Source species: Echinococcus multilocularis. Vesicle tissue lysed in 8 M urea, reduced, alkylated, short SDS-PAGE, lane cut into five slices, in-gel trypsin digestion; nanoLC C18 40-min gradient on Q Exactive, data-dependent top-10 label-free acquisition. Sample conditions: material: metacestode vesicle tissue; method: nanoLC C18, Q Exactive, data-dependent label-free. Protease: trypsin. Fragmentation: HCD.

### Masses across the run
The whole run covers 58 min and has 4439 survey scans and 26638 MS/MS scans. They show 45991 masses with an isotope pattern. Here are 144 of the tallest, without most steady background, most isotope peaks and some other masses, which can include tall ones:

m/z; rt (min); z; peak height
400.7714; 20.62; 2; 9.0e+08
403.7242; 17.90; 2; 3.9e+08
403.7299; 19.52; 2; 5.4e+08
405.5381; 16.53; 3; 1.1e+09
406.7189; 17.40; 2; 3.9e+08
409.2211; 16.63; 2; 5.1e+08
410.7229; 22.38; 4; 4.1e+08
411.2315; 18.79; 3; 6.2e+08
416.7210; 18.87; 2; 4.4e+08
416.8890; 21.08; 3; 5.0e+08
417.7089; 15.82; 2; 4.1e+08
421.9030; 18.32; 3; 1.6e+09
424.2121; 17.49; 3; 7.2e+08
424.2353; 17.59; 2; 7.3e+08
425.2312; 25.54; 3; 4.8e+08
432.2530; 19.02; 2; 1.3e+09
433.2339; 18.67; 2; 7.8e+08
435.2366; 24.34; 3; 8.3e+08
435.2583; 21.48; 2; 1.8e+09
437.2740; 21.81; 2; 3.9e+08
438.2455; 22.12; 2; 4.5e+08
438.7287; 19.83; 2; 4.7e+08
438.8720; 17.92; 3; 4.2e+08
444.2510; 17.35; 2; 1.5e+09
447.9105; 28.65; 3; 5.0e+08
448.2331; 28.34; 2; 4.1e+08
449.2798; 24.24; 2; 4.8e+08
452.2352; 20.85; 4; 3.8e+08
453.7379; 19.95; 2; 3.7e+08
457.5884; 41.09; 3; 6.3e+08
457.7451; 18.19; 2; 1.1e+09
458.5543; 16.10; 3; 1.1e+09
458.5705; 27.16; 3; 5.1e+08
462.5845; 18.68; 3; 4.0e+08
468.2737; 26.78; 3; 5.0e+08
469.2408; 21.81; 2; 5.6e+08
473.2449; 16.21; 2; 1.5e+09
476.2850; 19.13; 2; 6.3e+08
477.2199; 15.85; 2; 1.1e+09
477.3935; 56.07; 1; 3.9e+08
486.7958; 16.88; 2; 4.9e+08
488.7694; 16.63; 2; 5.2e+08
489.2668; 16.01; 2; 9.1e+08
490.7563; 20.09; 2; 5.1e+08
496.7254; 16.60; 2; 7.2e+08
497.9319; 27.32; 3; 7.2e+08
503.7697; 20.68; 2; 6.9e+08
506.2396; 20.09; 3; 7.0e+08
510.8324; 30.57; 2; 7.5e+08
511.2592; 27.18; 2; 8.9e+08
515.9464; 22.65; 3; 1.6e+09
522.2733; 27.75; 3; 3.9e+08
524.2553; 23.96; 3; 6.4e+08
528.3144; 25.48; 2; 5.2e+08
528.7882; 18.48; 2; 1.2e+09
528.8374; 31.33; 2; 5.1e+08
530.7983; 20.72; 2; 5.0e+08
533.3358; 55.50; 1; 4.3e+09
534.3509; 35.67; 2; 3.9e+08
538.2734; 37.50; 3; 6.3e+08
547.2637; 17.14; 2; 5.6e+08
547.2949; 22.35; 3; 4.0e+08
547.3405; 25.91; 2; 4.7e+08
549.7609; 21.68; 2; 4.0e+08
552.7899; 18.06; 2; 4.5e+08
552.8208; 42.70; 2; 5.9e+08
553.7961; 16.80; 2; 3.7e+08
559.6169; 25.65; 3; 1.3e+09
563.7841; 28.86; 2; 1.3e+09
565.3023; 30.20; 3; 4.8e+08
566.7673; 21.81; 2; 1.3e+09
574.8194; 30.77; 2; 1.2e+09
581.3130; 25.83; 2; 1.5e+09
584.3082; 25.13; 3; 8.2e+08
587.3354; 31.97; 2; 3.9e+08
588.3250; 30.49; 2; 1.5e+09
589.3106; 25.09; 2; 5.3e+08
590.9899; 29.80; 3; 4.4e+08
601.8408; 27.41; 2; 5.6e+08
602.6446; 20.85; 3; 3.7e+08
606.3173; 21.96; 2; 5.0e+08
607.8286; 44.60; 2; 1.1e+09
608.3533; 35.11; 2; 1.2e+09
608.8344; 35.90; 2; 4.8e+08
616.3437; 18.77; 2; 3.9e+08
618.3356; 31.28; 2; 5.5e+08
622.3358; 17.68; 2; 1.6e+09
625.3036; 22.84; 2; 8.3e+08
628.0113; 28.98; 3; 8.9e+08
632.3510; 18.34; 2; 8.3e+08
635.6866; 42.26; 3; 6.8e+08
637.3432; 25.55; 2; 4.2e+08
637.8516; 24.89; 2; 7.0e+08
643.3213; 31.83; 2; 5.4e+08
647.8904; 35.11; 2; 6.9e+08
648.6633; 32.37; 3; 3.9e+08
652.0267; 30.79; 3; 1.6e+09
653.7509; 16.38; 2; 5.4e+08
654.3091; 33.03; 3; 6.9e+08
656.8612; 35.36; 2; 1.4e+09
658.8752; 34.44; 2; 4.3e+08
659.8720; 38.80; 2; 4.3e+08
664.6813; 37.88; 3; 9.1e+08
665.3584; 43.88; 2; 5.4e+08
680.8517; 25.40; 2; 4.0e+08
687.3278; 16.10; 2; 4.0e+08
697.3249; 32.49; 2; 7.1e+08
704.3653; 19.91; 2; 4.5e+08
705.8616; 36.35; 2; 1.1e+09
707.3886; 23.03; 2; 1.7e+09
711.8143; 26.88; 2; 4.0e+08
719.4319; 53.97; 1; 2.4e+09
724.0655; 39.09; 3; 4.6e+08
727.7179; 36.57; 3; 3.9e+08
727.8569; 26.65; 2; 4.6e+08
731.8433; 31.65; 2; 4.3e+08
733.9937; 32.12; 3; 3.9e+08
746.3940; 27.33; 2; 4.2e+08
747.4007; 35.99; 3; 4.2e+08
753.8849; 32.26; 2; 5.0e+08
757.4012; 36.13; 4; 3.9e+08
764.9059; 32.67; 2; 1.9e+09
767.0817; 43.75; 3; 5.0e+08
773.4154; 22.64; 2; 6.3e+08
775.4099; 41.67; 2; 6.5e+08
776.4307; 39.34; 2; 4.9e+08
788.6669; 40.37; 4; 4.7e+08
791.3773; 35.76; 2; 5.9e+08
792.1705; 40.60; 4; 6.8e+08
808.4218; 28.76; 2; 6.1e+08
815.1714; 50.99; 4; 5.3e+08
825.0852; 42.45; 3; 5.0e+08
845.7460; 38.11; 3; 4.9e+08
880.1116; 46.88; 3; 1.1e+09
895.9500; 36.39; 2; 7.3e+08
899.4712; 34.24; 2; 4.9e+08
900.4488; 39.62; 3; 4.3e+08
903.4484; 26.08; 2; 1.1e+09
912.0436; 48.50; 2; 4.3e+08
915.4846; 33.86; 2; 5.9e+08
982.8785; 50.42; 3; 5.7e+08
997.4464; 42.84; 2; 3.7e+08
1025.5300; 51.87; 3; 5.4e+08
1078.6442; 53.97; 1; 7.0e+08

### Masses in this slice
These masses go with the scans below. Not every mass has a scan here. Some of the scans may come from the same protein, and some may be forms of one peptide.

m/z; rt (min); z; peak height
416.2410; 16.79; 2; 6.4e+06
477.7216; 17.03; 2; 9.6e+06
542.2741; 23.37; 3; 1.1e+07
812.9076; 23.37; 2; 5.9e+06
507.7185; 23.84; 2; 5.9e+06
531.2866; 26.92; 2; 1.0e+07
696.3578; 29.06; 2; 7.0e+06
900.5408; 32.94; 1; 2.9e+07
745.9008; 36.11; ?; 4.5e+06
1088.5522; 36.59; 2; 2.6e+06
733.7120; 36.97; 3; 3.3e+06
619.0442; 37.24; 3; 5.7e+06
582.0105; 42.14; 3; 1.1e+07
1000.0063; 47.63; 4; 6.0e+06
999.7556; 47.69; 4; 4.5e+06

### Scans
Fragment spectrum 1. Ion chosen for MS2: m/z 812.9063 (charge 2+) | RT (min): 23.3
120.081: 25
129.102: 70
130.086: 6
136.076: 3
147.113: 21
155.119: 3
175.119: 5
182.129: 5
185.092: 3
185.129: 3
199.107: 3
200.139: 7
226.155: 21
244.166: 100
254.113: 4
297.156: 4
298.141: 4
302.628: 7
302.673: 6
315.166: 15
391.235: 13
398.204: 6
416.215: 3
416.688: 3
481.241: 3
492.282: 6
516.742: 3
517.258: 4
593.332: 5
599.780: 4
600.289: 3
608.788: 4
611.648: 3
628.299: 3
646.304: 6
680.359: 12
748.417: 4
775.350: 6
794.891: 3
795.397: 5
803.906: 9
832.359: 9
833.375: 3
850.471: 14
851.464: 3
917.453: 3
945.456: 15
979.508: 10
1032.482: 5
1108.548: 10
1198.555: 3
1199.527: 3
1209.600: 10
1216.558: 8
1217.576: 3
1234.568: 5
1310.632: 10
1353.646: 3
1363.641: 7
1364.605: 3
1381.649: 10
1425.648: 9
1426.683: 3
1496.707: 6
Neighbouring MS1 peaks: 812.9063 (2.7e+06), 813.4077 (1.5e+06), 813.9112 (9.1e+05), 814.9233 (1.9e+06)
Best candidate: KADTTEEGISTTFPK
Estimated confidence: very high
Lower-ranked matches: n/a
Source protein: Stringent starvation protein A (EmuJ_000919600, A0A068YH65)
Annotation: 120.081 -> Imm-F | 129.102 -> y1-H2O+ | 130.086 -> y1-NH3+ | 147.113 -> y1+ | 182.129 -> b2-H2O+ | 200.139 -> b2+ | 226.155 -> y2-H2O+ | 244.166 -> y2+ | 297.156 -> b3-H2O+ | 298.141 -> b3-NH3+ | 315.166 -> b3+ | 391.235 -> y3+ | 398.204 -> b4-H2O+ | 416.215 -> b4+ | 416.688 -> b8++ | 492.282 -> y4+ | 516.742 -> b10++ | 517.258 -> b5+ | 593.332 -> y5+ | 608.788 -> b12-H2O++ | 628.299 -> b6-H2O+ | 646.304 -> b6+ | 680.359 -> y6+ | 775.350 -> b7+ | 803.906 -> precursor-H2O++ | 832.359 -> b8+ | 850.471 -> y8+ | 917.453 -> a9+ | 945.456 -> b9+ | 979.508 -> y9+ | 1032.482 -> b10+ | 1108.548 -> y10+ | 1209.600 -> y11+ | 1216.558 -> b12-H2O+ | 1234.568 -> b12+ | 1310.632 -> y12+ | 1353.646 -> a13+ | 1363.641 -> b13-H2O+ | 1364.605 -> b13-NH3+ | 1381.649 -> b13+ | 1496.707 -> y14+

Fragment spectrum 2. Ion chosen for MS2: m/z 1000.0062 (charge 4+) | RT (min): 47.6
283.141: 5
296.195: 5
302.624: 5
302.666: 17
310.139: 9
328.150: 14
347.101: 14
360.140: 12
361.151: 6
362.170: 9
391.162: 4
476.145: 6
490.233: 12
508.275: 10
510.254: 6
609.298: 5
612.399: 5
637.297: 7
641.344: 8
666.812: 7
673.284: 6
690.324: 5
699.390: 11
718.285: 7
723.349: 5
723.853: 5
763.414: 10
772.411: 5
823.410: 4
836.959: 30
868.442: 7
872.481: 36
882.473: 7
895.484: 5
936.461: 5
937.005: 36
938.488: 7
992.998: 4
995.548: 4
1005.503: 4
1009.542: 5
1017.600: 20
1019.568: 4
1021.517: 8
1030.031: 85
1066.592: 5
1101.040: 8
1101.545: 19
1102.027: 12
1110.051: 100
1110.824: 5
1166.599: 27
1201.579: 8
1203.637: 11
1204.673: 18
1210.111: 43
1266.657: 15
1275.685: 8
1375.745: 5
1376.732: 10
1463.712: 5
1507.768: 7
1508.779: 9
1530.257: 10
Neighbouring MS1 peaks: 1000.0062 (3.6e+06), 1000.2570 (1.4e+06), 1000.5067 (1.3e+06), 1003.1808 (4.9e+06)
Best candidate: FVDQFNGKPETSLLSIC(+57.02)GEEAFQNSLALSAELARPR via the M+2 peak
Estimated confidence: high
Lower-ranked matches: n/a
Source protein: Stringent starvation protein A (EmuJ_000919600, A0A068YH65)
Annotation: 310.139 -> internal PET-H2O | 328.150 -> internal PET | 347.101 -> internal C(+57.02)GE | 362.170 -> b3+ | 391.162 -> internal DQF | 476.145 -> internal C(+57.02)GEE | 490.233 -> b4+ | 612.399 -> y5+ | 637.297 -> b5+ | 666.812 -> b12-H2O++ | 699.390 -> y13++ | 723.349 -> b13-H2O++ | 723.853 -> b13-NH3++ | 763.414 -> y14++ | 823.410 -> b15-H2O++ | 836.959 -> y15++ | 872.481 -> y16++ | 882.473 -> y24+++ | 936.461 -> b8+ | 937.005 -> y17++ | 992.998 -> y18-NH3++ | 995.548 -> y9-NH3+ | 1021.517 -> y19-NH3++ | 1030.031 -> y19++ | 1066.592 -> y10-NH3+ | 1101.040 -> y20-H2O++ | 1101.545 -> y20-NH3++ | 1110.051 -> y20++ | 1166.599 -> y21++ | 1201.579 -> y22-NH3++ | 1210.111 -> y22++ | 1266.657 -> y23++ | 1463.712 -> b13+ | 1530.257 -> y28++

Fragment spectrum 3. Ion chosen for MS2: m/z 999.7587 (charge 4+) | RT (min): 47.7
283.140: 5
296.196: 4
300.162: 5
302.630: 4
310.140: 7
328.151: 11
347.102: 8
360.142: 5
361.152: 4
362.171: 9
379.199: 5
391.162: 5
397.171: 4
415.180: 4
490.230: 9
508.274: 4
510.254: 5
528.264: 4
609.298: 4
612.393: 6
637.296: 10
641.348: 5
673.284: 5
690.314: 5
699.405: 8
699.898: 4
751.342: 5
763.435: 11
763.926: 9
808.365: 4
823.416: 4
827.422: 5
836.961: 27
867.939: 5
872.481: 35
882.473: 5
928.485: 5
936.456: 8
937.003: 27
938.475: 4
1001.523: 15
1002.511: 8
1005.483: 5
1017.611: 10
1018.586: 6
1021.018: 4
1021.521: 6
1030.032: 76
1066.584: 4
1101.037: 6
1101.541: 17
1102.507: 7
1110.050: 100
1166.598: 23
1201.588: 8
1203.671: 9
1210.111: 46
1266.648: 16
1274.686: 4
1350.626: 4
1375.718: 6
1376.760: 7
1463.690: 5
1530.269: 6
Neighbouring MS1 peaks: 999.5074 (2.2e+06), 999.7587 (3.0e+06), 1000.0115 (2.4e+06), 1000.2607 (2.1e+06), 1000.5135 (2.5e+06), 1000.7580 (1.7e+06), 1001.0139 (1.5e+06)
Best candidate: FVDQFNGKPETSLLSIC(+57.02)GEEAFQNSLALSAELARPR via the M+1 peak
Estimated confidence: very high
Lower-ranked matches: n/a
Source protein: Stringent starvation protein A (EmuJ_000919600, A0A068YH65)
Annotation: 310.140 -> internal PET-H2O | 328.151 -> internal PET | 347.102 -> internal C(+57.02)GE | 361.152 -> internal SIC(+57.02) | 362.171 -> b3+ | 391.162 -> internal DQF | 415.180 -> internal PETS | 490.230 -> b4+ | 528.264 -> internal PETSL | 612.393 -> y5+ | 637.296 -> b5+ | 641.348 -> internal PETSLL | 699.405 -> y13++ | 751.342 -> b6+ | 763.435 -> y14++ | 808.365 -> b7+ | 823.416 -> b15-H2O++ | 836.961 -> y15++ | 872.481 -> y16++ | 882.473 -> y24+++ | 928.485 -> y17-NH3++ | 936.456 -> b8+ | 937.003 -> y17++ | 1001.523 -> y18++ | 1021.018 -> y19-H2O++ | 1021.521 -> y19-NH3++ | 1030.032 -> y19++ | 1066.584 -> y10-NH3+ | 1101.037 -> y20-H2O++ | 1101.541 -> y20-NH3++ | 1110.050 -> y20++ | 1166.598 -> y21++ | 1201.588 -> y22-NH3++ | 1210.111 -> y22++ | 1266.648 -> y23++ | 1350.626 -> b12+ | 1530.269 -> y28++

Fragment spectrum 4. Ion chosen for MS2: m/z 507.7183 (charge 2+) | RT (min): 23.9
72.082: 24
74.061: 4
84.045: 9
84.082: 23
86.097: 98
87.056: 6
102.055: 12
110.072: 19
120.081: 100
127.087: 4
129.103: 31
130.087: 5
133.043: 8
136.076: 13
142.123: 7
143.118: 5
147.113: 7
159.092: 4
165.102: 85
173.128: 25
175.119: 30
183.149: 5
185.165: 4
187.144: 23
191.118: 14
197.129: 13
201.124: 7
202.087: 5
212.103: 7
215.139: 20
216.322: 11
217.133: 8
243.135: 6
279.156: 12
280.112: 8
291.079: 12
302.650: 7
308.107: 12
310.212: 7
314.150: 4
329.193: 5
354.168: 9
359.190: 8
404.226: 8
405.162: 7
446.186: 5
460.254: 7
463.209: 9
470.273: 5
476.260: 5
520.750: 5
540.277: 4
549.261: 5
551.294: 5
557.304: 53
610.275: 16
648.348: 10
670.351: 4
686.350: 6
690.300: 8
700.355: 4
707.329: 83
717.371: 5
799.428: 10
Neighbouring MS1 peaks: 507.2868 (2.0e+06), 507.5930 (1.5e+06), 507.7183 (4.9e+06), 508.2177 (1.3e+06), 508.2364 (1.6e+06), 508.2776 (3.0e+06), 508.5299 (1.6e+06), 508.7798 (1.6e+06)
Best candidate: FC(+57.02)PFC(+57.02)QR
Estimated confidence: very high
Lower-ranked matches: n/a
Source protein: Stringent starvation protein A (EmuJ_000919600, A0A068YH65)
Annotation: 84.045 -> Imm-Q-NH3 | 120.081 -> Imm-F | 133.043 -> Imm-C(cam) | 175.119 -> y1+ | 280.112 -> a2+ | 308.107 -> b2+ | 354.168 -> y5++ | 405.162 -> b3+ | 446.186 -> y3-NH3+ | 463.209 -> y3+ | 610.275 -> y4+ | 690.300 -> y5-NH3+ | 707.329 -> y5+

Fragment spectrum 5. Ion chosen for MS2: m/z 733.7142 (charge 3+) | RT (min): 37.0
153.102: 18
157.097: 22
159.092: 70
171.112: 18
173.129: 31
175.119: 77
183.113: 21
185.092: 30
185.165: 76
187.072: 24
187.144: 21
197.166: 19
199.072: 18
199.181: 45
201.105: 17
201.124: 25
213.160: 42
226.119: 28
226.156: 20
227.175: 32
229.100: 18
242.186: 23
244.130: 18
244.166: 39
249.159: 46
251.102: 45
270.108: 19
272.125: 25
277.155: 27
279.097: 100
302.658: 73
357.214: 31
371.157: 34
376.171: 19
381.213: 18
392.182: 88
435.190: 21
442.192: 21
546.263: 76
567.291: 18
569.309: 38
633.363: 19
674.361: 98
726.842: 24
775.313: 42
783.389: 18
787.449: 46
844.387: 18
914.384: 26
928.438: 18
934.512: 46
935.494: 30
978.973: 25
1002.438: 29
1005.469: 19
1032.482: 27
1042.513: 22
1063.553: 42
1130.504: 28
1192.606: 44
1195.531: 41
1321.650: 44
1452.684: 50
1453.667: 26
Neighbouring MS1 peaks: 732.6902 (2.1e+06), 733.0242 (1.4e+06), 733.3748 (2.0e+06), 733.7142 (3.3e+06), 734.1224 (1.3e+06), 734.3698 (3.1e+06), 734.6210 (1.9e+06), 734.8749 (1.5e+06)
Best candidate: IKDYLLMEEEFIKNQER via the M+1 peak
Estimated confidence: very high
Lower-ranked matches: n/a
Source protein: Proteasome 26s subunit subunit 4 atpase (EmuJ_001101900, A0A068YFB3)
Annotation: 175.119 -> y1+ | 242.186 -> b2+ | 357.214 -> b3+ | 392.182 -> internal DYL | 546.263 -> y4+ | 633.363 -> b5+ | 674.361 -> y5+ | 726.842 -> y11++ | 783.389 -> y12++ | 787.449 -> y6+ | 934.512 -> y7+ | 978.973 -> y15++ | 1063.553 -> y8+ | 1192.606 -> y9+ | 1321.650 -> y10+ | 1452.684 -> y11+

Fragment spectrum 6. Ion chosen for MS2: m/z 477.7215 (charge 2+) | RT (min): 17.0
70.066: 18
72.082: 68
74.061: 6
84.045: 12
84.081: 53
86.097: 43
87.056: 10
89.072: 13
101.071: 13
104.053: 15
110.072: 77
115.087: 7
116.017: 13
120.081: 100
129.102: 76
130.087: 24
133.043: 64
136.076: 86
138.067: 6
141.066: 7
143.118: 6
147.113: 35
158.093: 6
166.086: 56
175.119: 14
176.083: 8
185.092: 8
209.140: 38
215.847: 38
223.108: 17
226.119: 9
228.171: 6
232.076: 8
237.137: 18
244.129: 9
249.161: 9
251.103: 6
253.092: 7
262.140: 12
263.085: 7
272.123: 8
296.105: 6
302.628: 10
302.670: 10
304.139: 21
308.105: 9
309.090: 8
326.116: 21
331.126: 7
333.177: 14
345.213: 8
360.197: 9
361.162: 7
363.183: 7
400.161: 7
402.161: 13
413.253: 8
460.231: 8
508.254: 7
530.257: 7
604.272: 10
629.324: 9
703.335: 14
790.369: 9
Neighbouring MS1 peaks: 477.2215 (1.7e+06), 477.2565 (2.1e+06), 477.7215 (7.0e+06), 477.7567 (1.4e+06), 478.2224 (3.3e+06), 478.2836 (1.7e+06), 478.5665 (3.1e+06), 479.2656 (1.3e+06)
Best candidate: VKDTNAC(+57.02)F
Estimated confidence: high
Lower-ranked matches: n/a
Source protein: Stringent starvation protein A (EmuJ_000919600, A0A068YH65)
Annotation: 72.082 -> Imm-V | 74.061 -> Imm-T | 84.081 -> Imm-K-NH3 | 87.056 -> Imm-N | 120.081 -> Imm-F | 133.043 -> Imm-C(cam) | 166.086 -> y1+ | 228.171 -> b2+ | 308.105 -> y2-H2O+ | 326.116 -> y2+ | 331.126 -> internal DTN | 402.161 -> internal DTNA | 629.324 -> b6+

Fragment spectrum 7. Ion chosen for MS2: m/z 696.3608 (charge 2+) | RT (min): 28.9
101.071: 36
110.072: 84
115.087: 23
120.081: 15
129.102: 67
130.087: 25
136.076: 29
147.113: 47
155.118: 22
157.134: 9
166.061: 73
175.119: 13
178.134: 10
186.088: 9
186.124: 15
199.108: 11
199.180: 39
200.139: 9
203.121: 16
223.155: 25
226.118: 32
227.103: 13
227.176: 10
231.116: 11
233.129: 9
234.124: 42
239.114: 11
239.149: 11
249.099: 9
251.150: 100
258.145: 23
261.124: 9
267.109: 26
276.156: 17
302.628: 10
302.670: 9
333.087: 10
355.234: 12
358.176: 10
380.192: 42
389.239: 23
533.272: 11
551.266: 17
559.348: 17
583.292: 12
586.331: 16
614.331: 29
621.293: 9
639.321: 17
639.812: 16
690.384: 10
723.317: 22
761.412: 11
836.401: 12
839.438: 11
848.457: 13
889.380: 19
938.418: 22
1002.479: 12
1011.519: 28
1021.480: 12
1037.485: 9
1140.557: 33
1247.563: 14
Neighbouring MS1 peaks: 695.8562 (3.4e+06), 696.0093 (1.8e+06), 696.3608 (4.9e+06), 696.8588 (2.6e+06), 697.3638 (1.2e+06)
Best candidate: IHEYSAMGLLEK via the M+1 peak
Estimated confidence: high
Lower-ranked matches: n/a
Source protein: Succinate--CoA ligase [ADP-forming] subunit beta, mitochondrial (EmuJ_000519200, A0A068XZR5)
Annotation: 110.072 -> Imm-H | 129.102 -> y1-H2O+ | 130.087 -> y1-NH3+ | 136.076 -> Imm-Y | 147.113 -> y1+ | 199.180 -> internal LL-CO | 223.155 -> a2+ | 227.176 -> internal LL | 239.114 -> internal HE-CO | 249.099 -> internal HE-H2O | 251.150 -> b2+ | 258.145 -> y2-H2O+ | 267.109 -> internal HE | 276.156 -> y2+ | 380.192 -> b3+ | 389.239 -> y3+ | 559.348 -> y5+ | 639.321 -> y11++ | 690.384 -> y6+ | 761.412 -> y7+ | 848.457 -> y8+ | 889.380 -> b8+ | 1002.479 -> b9+ | 1011.519 -> y9+ | 1140.557 -> y10+
Probably co-isolated: GKAPPYPQPEGQLGDC(+57.02)MLK, charge 3, m/z 696.01; its peaks: 186.124 -> b2+ | 551.266 -> y4+ | 614.331 -> b6+ | 723.317 -> y6+ | 836.401 -> y7+ | 839.438 -> b8+ | 1021.480 -> y9+

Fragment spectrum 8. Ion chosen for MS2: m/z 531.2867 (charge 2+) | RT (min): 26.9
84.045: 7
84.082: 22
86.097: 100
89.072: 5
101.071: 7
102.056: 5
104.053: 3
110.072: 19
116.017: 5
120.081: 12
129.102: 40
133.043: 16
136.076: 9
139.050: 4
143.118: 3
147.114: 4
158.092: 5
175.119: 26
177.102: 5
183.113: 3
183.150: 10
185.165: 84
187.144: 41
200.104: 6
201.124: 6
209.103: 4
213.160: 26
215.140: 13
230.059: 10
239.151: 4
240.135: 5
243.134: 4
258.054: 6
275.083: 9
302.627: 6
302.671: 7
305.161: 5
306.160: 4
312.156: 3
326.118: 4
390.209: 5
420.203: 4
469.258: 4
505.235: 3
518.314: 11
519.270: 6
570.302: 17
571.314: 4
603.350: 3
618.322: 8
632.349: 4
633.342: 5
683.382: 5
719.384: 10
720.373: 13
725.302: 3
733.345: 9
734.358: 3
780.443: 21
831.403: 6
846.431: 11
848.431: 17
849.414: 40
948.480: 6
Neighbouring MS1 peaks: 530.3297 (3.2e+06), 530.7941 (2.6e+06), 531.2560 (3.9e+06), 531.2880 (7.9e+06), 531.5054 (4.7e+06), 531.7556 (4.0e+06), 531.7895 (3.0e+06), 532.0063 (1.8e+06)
Best candidate: LVESDLVMR
Estimated confidence: very high
Lower-ranked matches: n/a
Source protein: Stringent starvation protein A (EmuJ_000919600, A0A068YH65)
Annotation: 84.045 -> Imm-E-H2O | 86.097 -> Imm-L/I | 102.056 -> Imm-E | 104.053 -> Imm-M | 158.092 -> y1-NH3+ | 175.119 -> y1+ | 185.165 -> a2+ | 213.160 -> b2+ | 306.160 -> y2+ | 518.314 -> y4+ | 633.342 -> y5+ | 720.373 -> y6+ | 831.403 -> y7-H2O+ | 849.414 -> y7+ | 948.480 -> y8+

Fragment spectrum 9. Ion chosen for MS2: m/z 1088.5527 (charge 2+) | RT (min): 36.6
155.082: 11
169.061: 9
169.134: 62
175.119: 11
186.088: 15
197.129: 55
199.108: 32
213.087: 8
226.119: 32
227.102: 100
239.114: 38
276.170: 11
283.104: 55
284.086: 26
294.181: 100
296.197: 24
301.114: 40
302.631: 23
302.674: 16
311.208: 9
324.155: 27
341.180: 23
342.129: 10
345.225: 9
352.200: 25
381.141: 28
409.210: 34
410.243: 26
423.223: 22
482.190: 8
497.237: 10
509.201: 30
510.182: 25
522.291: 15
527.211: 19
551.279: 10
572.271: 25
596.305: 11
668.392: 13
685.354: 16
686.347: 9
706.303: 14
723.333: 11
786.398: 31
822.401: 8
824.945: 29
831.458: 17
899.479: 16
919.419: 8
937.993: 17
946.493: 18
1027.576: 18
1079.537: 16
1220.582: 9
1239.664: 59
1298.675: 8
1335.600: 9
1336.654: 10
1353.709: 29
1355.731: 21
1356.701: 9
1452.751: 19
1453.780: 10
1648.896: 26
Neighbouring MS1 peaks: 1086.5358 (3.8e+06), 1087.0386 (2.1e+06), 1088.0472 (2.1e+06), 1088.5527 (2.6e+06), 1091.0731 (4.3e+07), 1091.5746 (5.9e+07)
Best candidate: QGDPEPVVNPDKLTLYDFK via the M+1 peak
Estimated confidence: very high
Lower-ranked matches: n/a
Source protein: Stringent starvation protein A (EmuJ_000919600, A0A068YH65)
Annotation: 169.061 -> b2-NH3+ | 169.134 -> internal PV-CO | 186.088 -> b2+ | 197.129 -> internal PV | 199.108 -> internal PE-CO | 213.087 -> internal DP | 227.102 -> internal PE | 276.170 -> y2-H2O+ | 283.104 -> b3-H2O+ | 284.086 -> b3-NH3+ | 294.181 -> y2+ | 296.197 -> internal PVV | 301.114 -> b3+ | 324.155 -> internal PEP | 341.180 -> internal PDK | 342.129 -> internal DPE | 381.141 -> b4-NH3+ | 409.210 -> y3+ | 410.243 -> internal PVVN | 423.223 -> internal PEPV | 509.201 -> b5-H2O+ | 510.182 -> b5-NH3+ | 522.291 -> internal PEPVV | 527.211 -> b5+ | 572.271 -> y4+ | 685.354 -> y5+ | 686.347 -> b13-H2O++ | 706.303 -> b7-NH3+ | 723.333 -> b7+ | 786.398 -> y6+ | 822.401 -> b8+ | 824.945 -> y14++ | 899.479 -> y7+ | 919.419 -> b9-NH3+ | 937.993 -> y16++ | 1027.576 -> y8+ | 1079.537 -> precursor-NH3++ | 1239.664 -> y10+ | 1336.654 -> y11-NH3+ | 1353.709 -> y11+ | 1452.751 -> y12+ | 1648.896 -> y14+

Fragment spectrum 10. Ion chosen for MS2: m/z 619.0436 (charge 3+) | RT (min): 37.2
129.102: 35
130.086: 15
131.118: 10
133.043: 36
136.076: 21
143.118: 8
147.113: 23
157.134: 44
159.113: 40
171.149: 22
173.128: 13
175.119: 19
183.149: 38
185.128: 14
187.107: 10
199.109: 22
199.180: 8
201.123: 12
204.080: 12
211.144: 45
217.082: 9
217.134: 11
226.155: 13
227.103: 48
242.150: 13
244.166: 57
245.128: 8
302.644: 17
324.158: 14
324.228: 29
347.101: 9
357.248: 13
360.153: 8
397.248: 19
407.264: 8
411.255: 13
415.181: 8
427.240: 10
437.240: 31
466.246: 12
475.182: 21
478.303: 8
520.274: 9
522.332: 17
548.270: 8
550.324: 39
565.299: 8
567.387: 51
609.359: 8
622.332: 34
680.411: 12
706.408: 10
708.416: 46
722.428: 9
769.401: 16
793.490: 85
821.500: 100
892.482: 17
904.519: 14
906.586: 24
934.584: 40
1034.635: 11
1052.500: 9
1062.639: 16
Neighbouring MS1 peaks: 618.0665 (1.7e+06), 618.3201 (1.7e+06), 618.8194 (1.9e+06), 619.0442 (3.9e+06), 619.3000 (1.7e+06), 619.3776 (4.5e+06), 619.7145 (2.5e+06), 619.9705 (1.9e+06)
Best candidate: VNGRPLALLQPEPLLPK
Estimated confidence: very high
Lower-ranked matches: n/a
Source protein: Small ribosomal subunit protein uS9 (EmuJ_000821300, A0A068YE33)
Annotation: 129.102 -> y1-H2O+ | 130.086 -> y1-NH3+ | 147.113 -> y1+ | 226.155 -> y2-H2O+ | 244.166 -> y2+ | 324.158 -> internal PEP | 324.228 -> internal PLL | 357.248 -> y3+ | 397.248 -> y7++ | 411.255 -> b8++ | 427.240 -> b4+ | 437.240 -> internal PEPL | 550.324 -> internal PEPLL | 567.387 -> y5+ | 708.416 -> b7+ | 793.490 -> y7+ | 821.500 -> b8+ | 904.519 -> y8-NH3+ | 906.586 -> a9+ | 934.584 -> b9+ | 1034.635 -> y9+ | 1062.639 -> b10+

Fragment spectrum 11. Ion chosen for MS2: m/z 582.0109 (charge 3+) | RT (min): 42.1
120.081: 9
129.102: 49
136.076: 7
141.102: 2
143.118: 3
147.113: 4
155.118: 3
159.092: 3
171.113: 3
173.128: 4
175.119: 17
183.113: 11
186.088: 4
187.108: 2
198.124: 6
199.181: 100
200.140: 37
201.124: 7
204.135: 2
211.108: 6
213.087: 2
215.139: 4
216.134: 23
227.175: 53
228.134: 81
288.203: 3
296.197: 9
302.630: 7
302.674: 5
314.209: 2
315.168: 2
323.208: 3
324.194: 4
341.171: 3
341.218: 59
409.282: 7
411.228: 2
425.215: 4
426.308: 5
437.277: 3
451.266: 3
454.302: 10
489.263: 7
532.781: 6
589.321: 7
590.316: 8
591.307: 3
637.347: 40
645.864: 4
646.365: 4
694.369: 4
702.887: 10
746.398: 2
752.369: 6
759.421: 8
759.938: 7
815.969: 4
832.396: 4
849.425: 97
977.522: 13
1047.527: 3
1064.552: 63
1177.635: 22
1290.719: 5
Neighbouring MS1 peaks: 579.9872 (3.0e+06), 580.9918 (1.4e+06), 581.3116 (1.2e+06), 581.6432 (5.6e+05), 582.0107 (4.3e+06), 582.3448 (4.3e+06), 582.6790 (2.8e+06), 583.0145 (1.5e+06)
Best candidate: ILINLISKPDWYLR
Estimated confidence: very high
Lower-ranked matches: n/a
Source protein: Stringent starvation protein A (EmuJ_000919600, A0A068YH65)
Annotation: 136.076 -> Imm-Y | 159.092 -> Imm-W | 173.128 -> internal IS-CO | 175.119 -> y1+ | 183.113 -> internal IS-H2O | 198.124 -> internal SK-H2O | 199.181 -> a2+ | 200.140 -> internal IN-CO | 201.124 -> internal IS | 213.087 -> internal PD | 216.134 -> internal SK | 227.175 -> b2+ | 228.134 -> internal IN | 288.203 -> y2+ | 296.197 -> internal LIS-H2O | 314.209 -> internal LIS | 341.218 -> internal LIN | 425.215 -> y6++ | 426.308 -> a4+ | 437.277 -> b4-NH3+ | 451.266 -> y3+ | 454.302 -> b4+ | 489.263 -> y7++ | 532.781 -> y8++ | 589.321 -> y9++ | 637.347 -> y4+ | 645.864 -> y10++ | 646.365 -> y10++ isotope | 694.369 -> y11-NH3++ | 702.887 -> y11++ | 752.369 -> y5+ | 759.421 -> y12++ | 815.969 -> y13++ | 832.396 -> y6-NH3+ | 849.425 -> y6+ | 977.522 -> y7+ | 1047.527 -> y8-NH3+ | 1064.552 -> y8+ | 1177.635 -> y9+ | 1290.719 -> y10+

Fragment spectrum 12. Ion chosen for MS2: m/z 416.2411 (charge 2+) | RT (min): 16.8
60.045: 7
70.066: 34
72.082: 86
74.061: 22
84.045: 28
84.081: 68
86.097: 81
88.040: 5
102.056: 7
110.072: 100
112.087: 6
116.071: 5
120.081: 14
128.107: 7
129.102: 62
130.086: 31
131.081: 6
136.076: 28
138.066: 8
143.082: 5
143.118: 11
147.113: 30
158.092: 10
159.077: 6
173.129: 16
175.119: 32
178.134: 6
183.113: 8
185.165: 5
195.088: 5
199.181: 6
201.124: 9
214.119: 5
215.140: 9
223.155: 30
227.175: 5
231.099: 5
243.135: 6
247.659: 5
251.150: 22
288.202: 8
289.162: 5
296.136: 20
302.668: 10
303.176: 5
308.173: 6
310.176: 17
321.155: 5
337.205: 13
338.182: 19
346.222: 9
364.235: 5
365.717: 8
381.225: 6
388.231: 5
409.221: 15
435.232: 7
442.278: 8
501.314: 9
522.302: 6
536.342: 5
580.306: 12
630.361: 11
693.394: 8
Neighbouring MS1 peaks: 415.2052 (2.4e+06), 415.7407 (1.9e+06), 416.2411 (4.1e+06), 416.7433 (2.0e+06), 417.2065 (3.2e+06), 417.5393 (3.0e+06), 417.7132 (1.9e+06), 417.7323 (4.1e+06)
Best candidate: ISAHLYK
Estimated confidence: low
Lower-ranked matches: n/a
Source protein: Small ribosomal subunit protein uS9 (EmuJ_000821300, A0A068YE33), if the peptide is right
Annotation: 60.045 -> Imm-S | 84.081 -> Imm-K-NH3 | 86.097 -> Imm-L/I | 110.072 -> Imm-H | 129.102 -> y1-H2O+ | 130.086 -> y1-NH3+ | 136.076 -> Imm-Y | 147.113 -> y1+ | 173.129 -> a2+ | 183.113 -> b2-H2O+ | 201.124 -> b2+ | 296.136 -> internal SAH | 310.176 -> y2+ | 381.225 -> a4+ | 409.221 -> b4+ | 522.302 -> b5+

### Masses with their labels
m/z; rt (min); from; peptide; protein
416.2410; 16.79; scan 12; ISAHLYK (uncertain); Small ribosomal subunit protein uS9 (A0A068YE33), if the peptide is right
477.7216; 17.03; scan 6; VKDTNAC(+57.02)F; Stringent starvation protein A (A0A068YH65)
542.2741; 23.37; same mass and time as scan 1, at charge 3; KADTTEEGISTTFPK; Stringent starvation protein A (A0A068YH65)
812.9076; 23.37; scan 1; KADTTEEGISTTFPK; Stringent starvation protein A (A0A068YH65)
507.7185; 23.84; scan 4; FC(+57.02)PFC(+57.02)QR; Stringent starvation protein A (A0A068YH65)
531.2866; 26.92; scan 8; LVESDLVMR; Stringent starvation protein A (A0A068YH65)
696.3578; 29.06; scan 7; IHEYSAMGLLEK via the M+1 peak; Succinate--CoA ligase [ADP-forming] subunit beta, mitochondrial (A0A068XZR5)
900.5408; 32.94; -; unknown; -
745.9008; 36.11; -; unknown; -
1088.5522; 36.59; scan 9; QGDPEPVVNPDKLTLYDFK via the M+1 peak; Stringent starvation protein A (A0A068YH65)
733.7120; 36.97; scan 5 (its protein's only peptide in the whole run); IKDYLLMEEEFIKNQER via the M+1 peak; Proteasome 26s subunit subunit 4 atpase (A0A068YFB3) (rests on one peptide)
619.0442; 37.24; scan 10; VNGRPLALLQPEPLLPK; Small ribosomal subunit protein uS9 (A0A068YE33)
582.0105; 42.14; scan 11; ILINLISKPDWYLR; Stringent starvation protein A (A0A068YH65)
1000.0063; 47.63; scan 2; FVDQFNGKPETSLLSIC(+57.02)GEEAFQNSLALSAELARPR via the M+2 peak; Stringent starvation protein A (A0A068YH65)
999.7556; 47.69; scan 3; FVDQFNGKPETSLLSIC(+57.02)GEEAFQNSLALSAELARPR via the M+1 peak; Stringent starvation protein A (A0A068YH65)

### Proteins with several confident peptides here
- Scans 1, 2, 3, 4, 6, 8, 9 and 11: 7 peptides of Stringent starvation protein A (EmuJ_000919600, A0A068YH65). These scans cover residues 6-31, 46-59, 76-120, 183-197 and 230-237 of its 237 residues.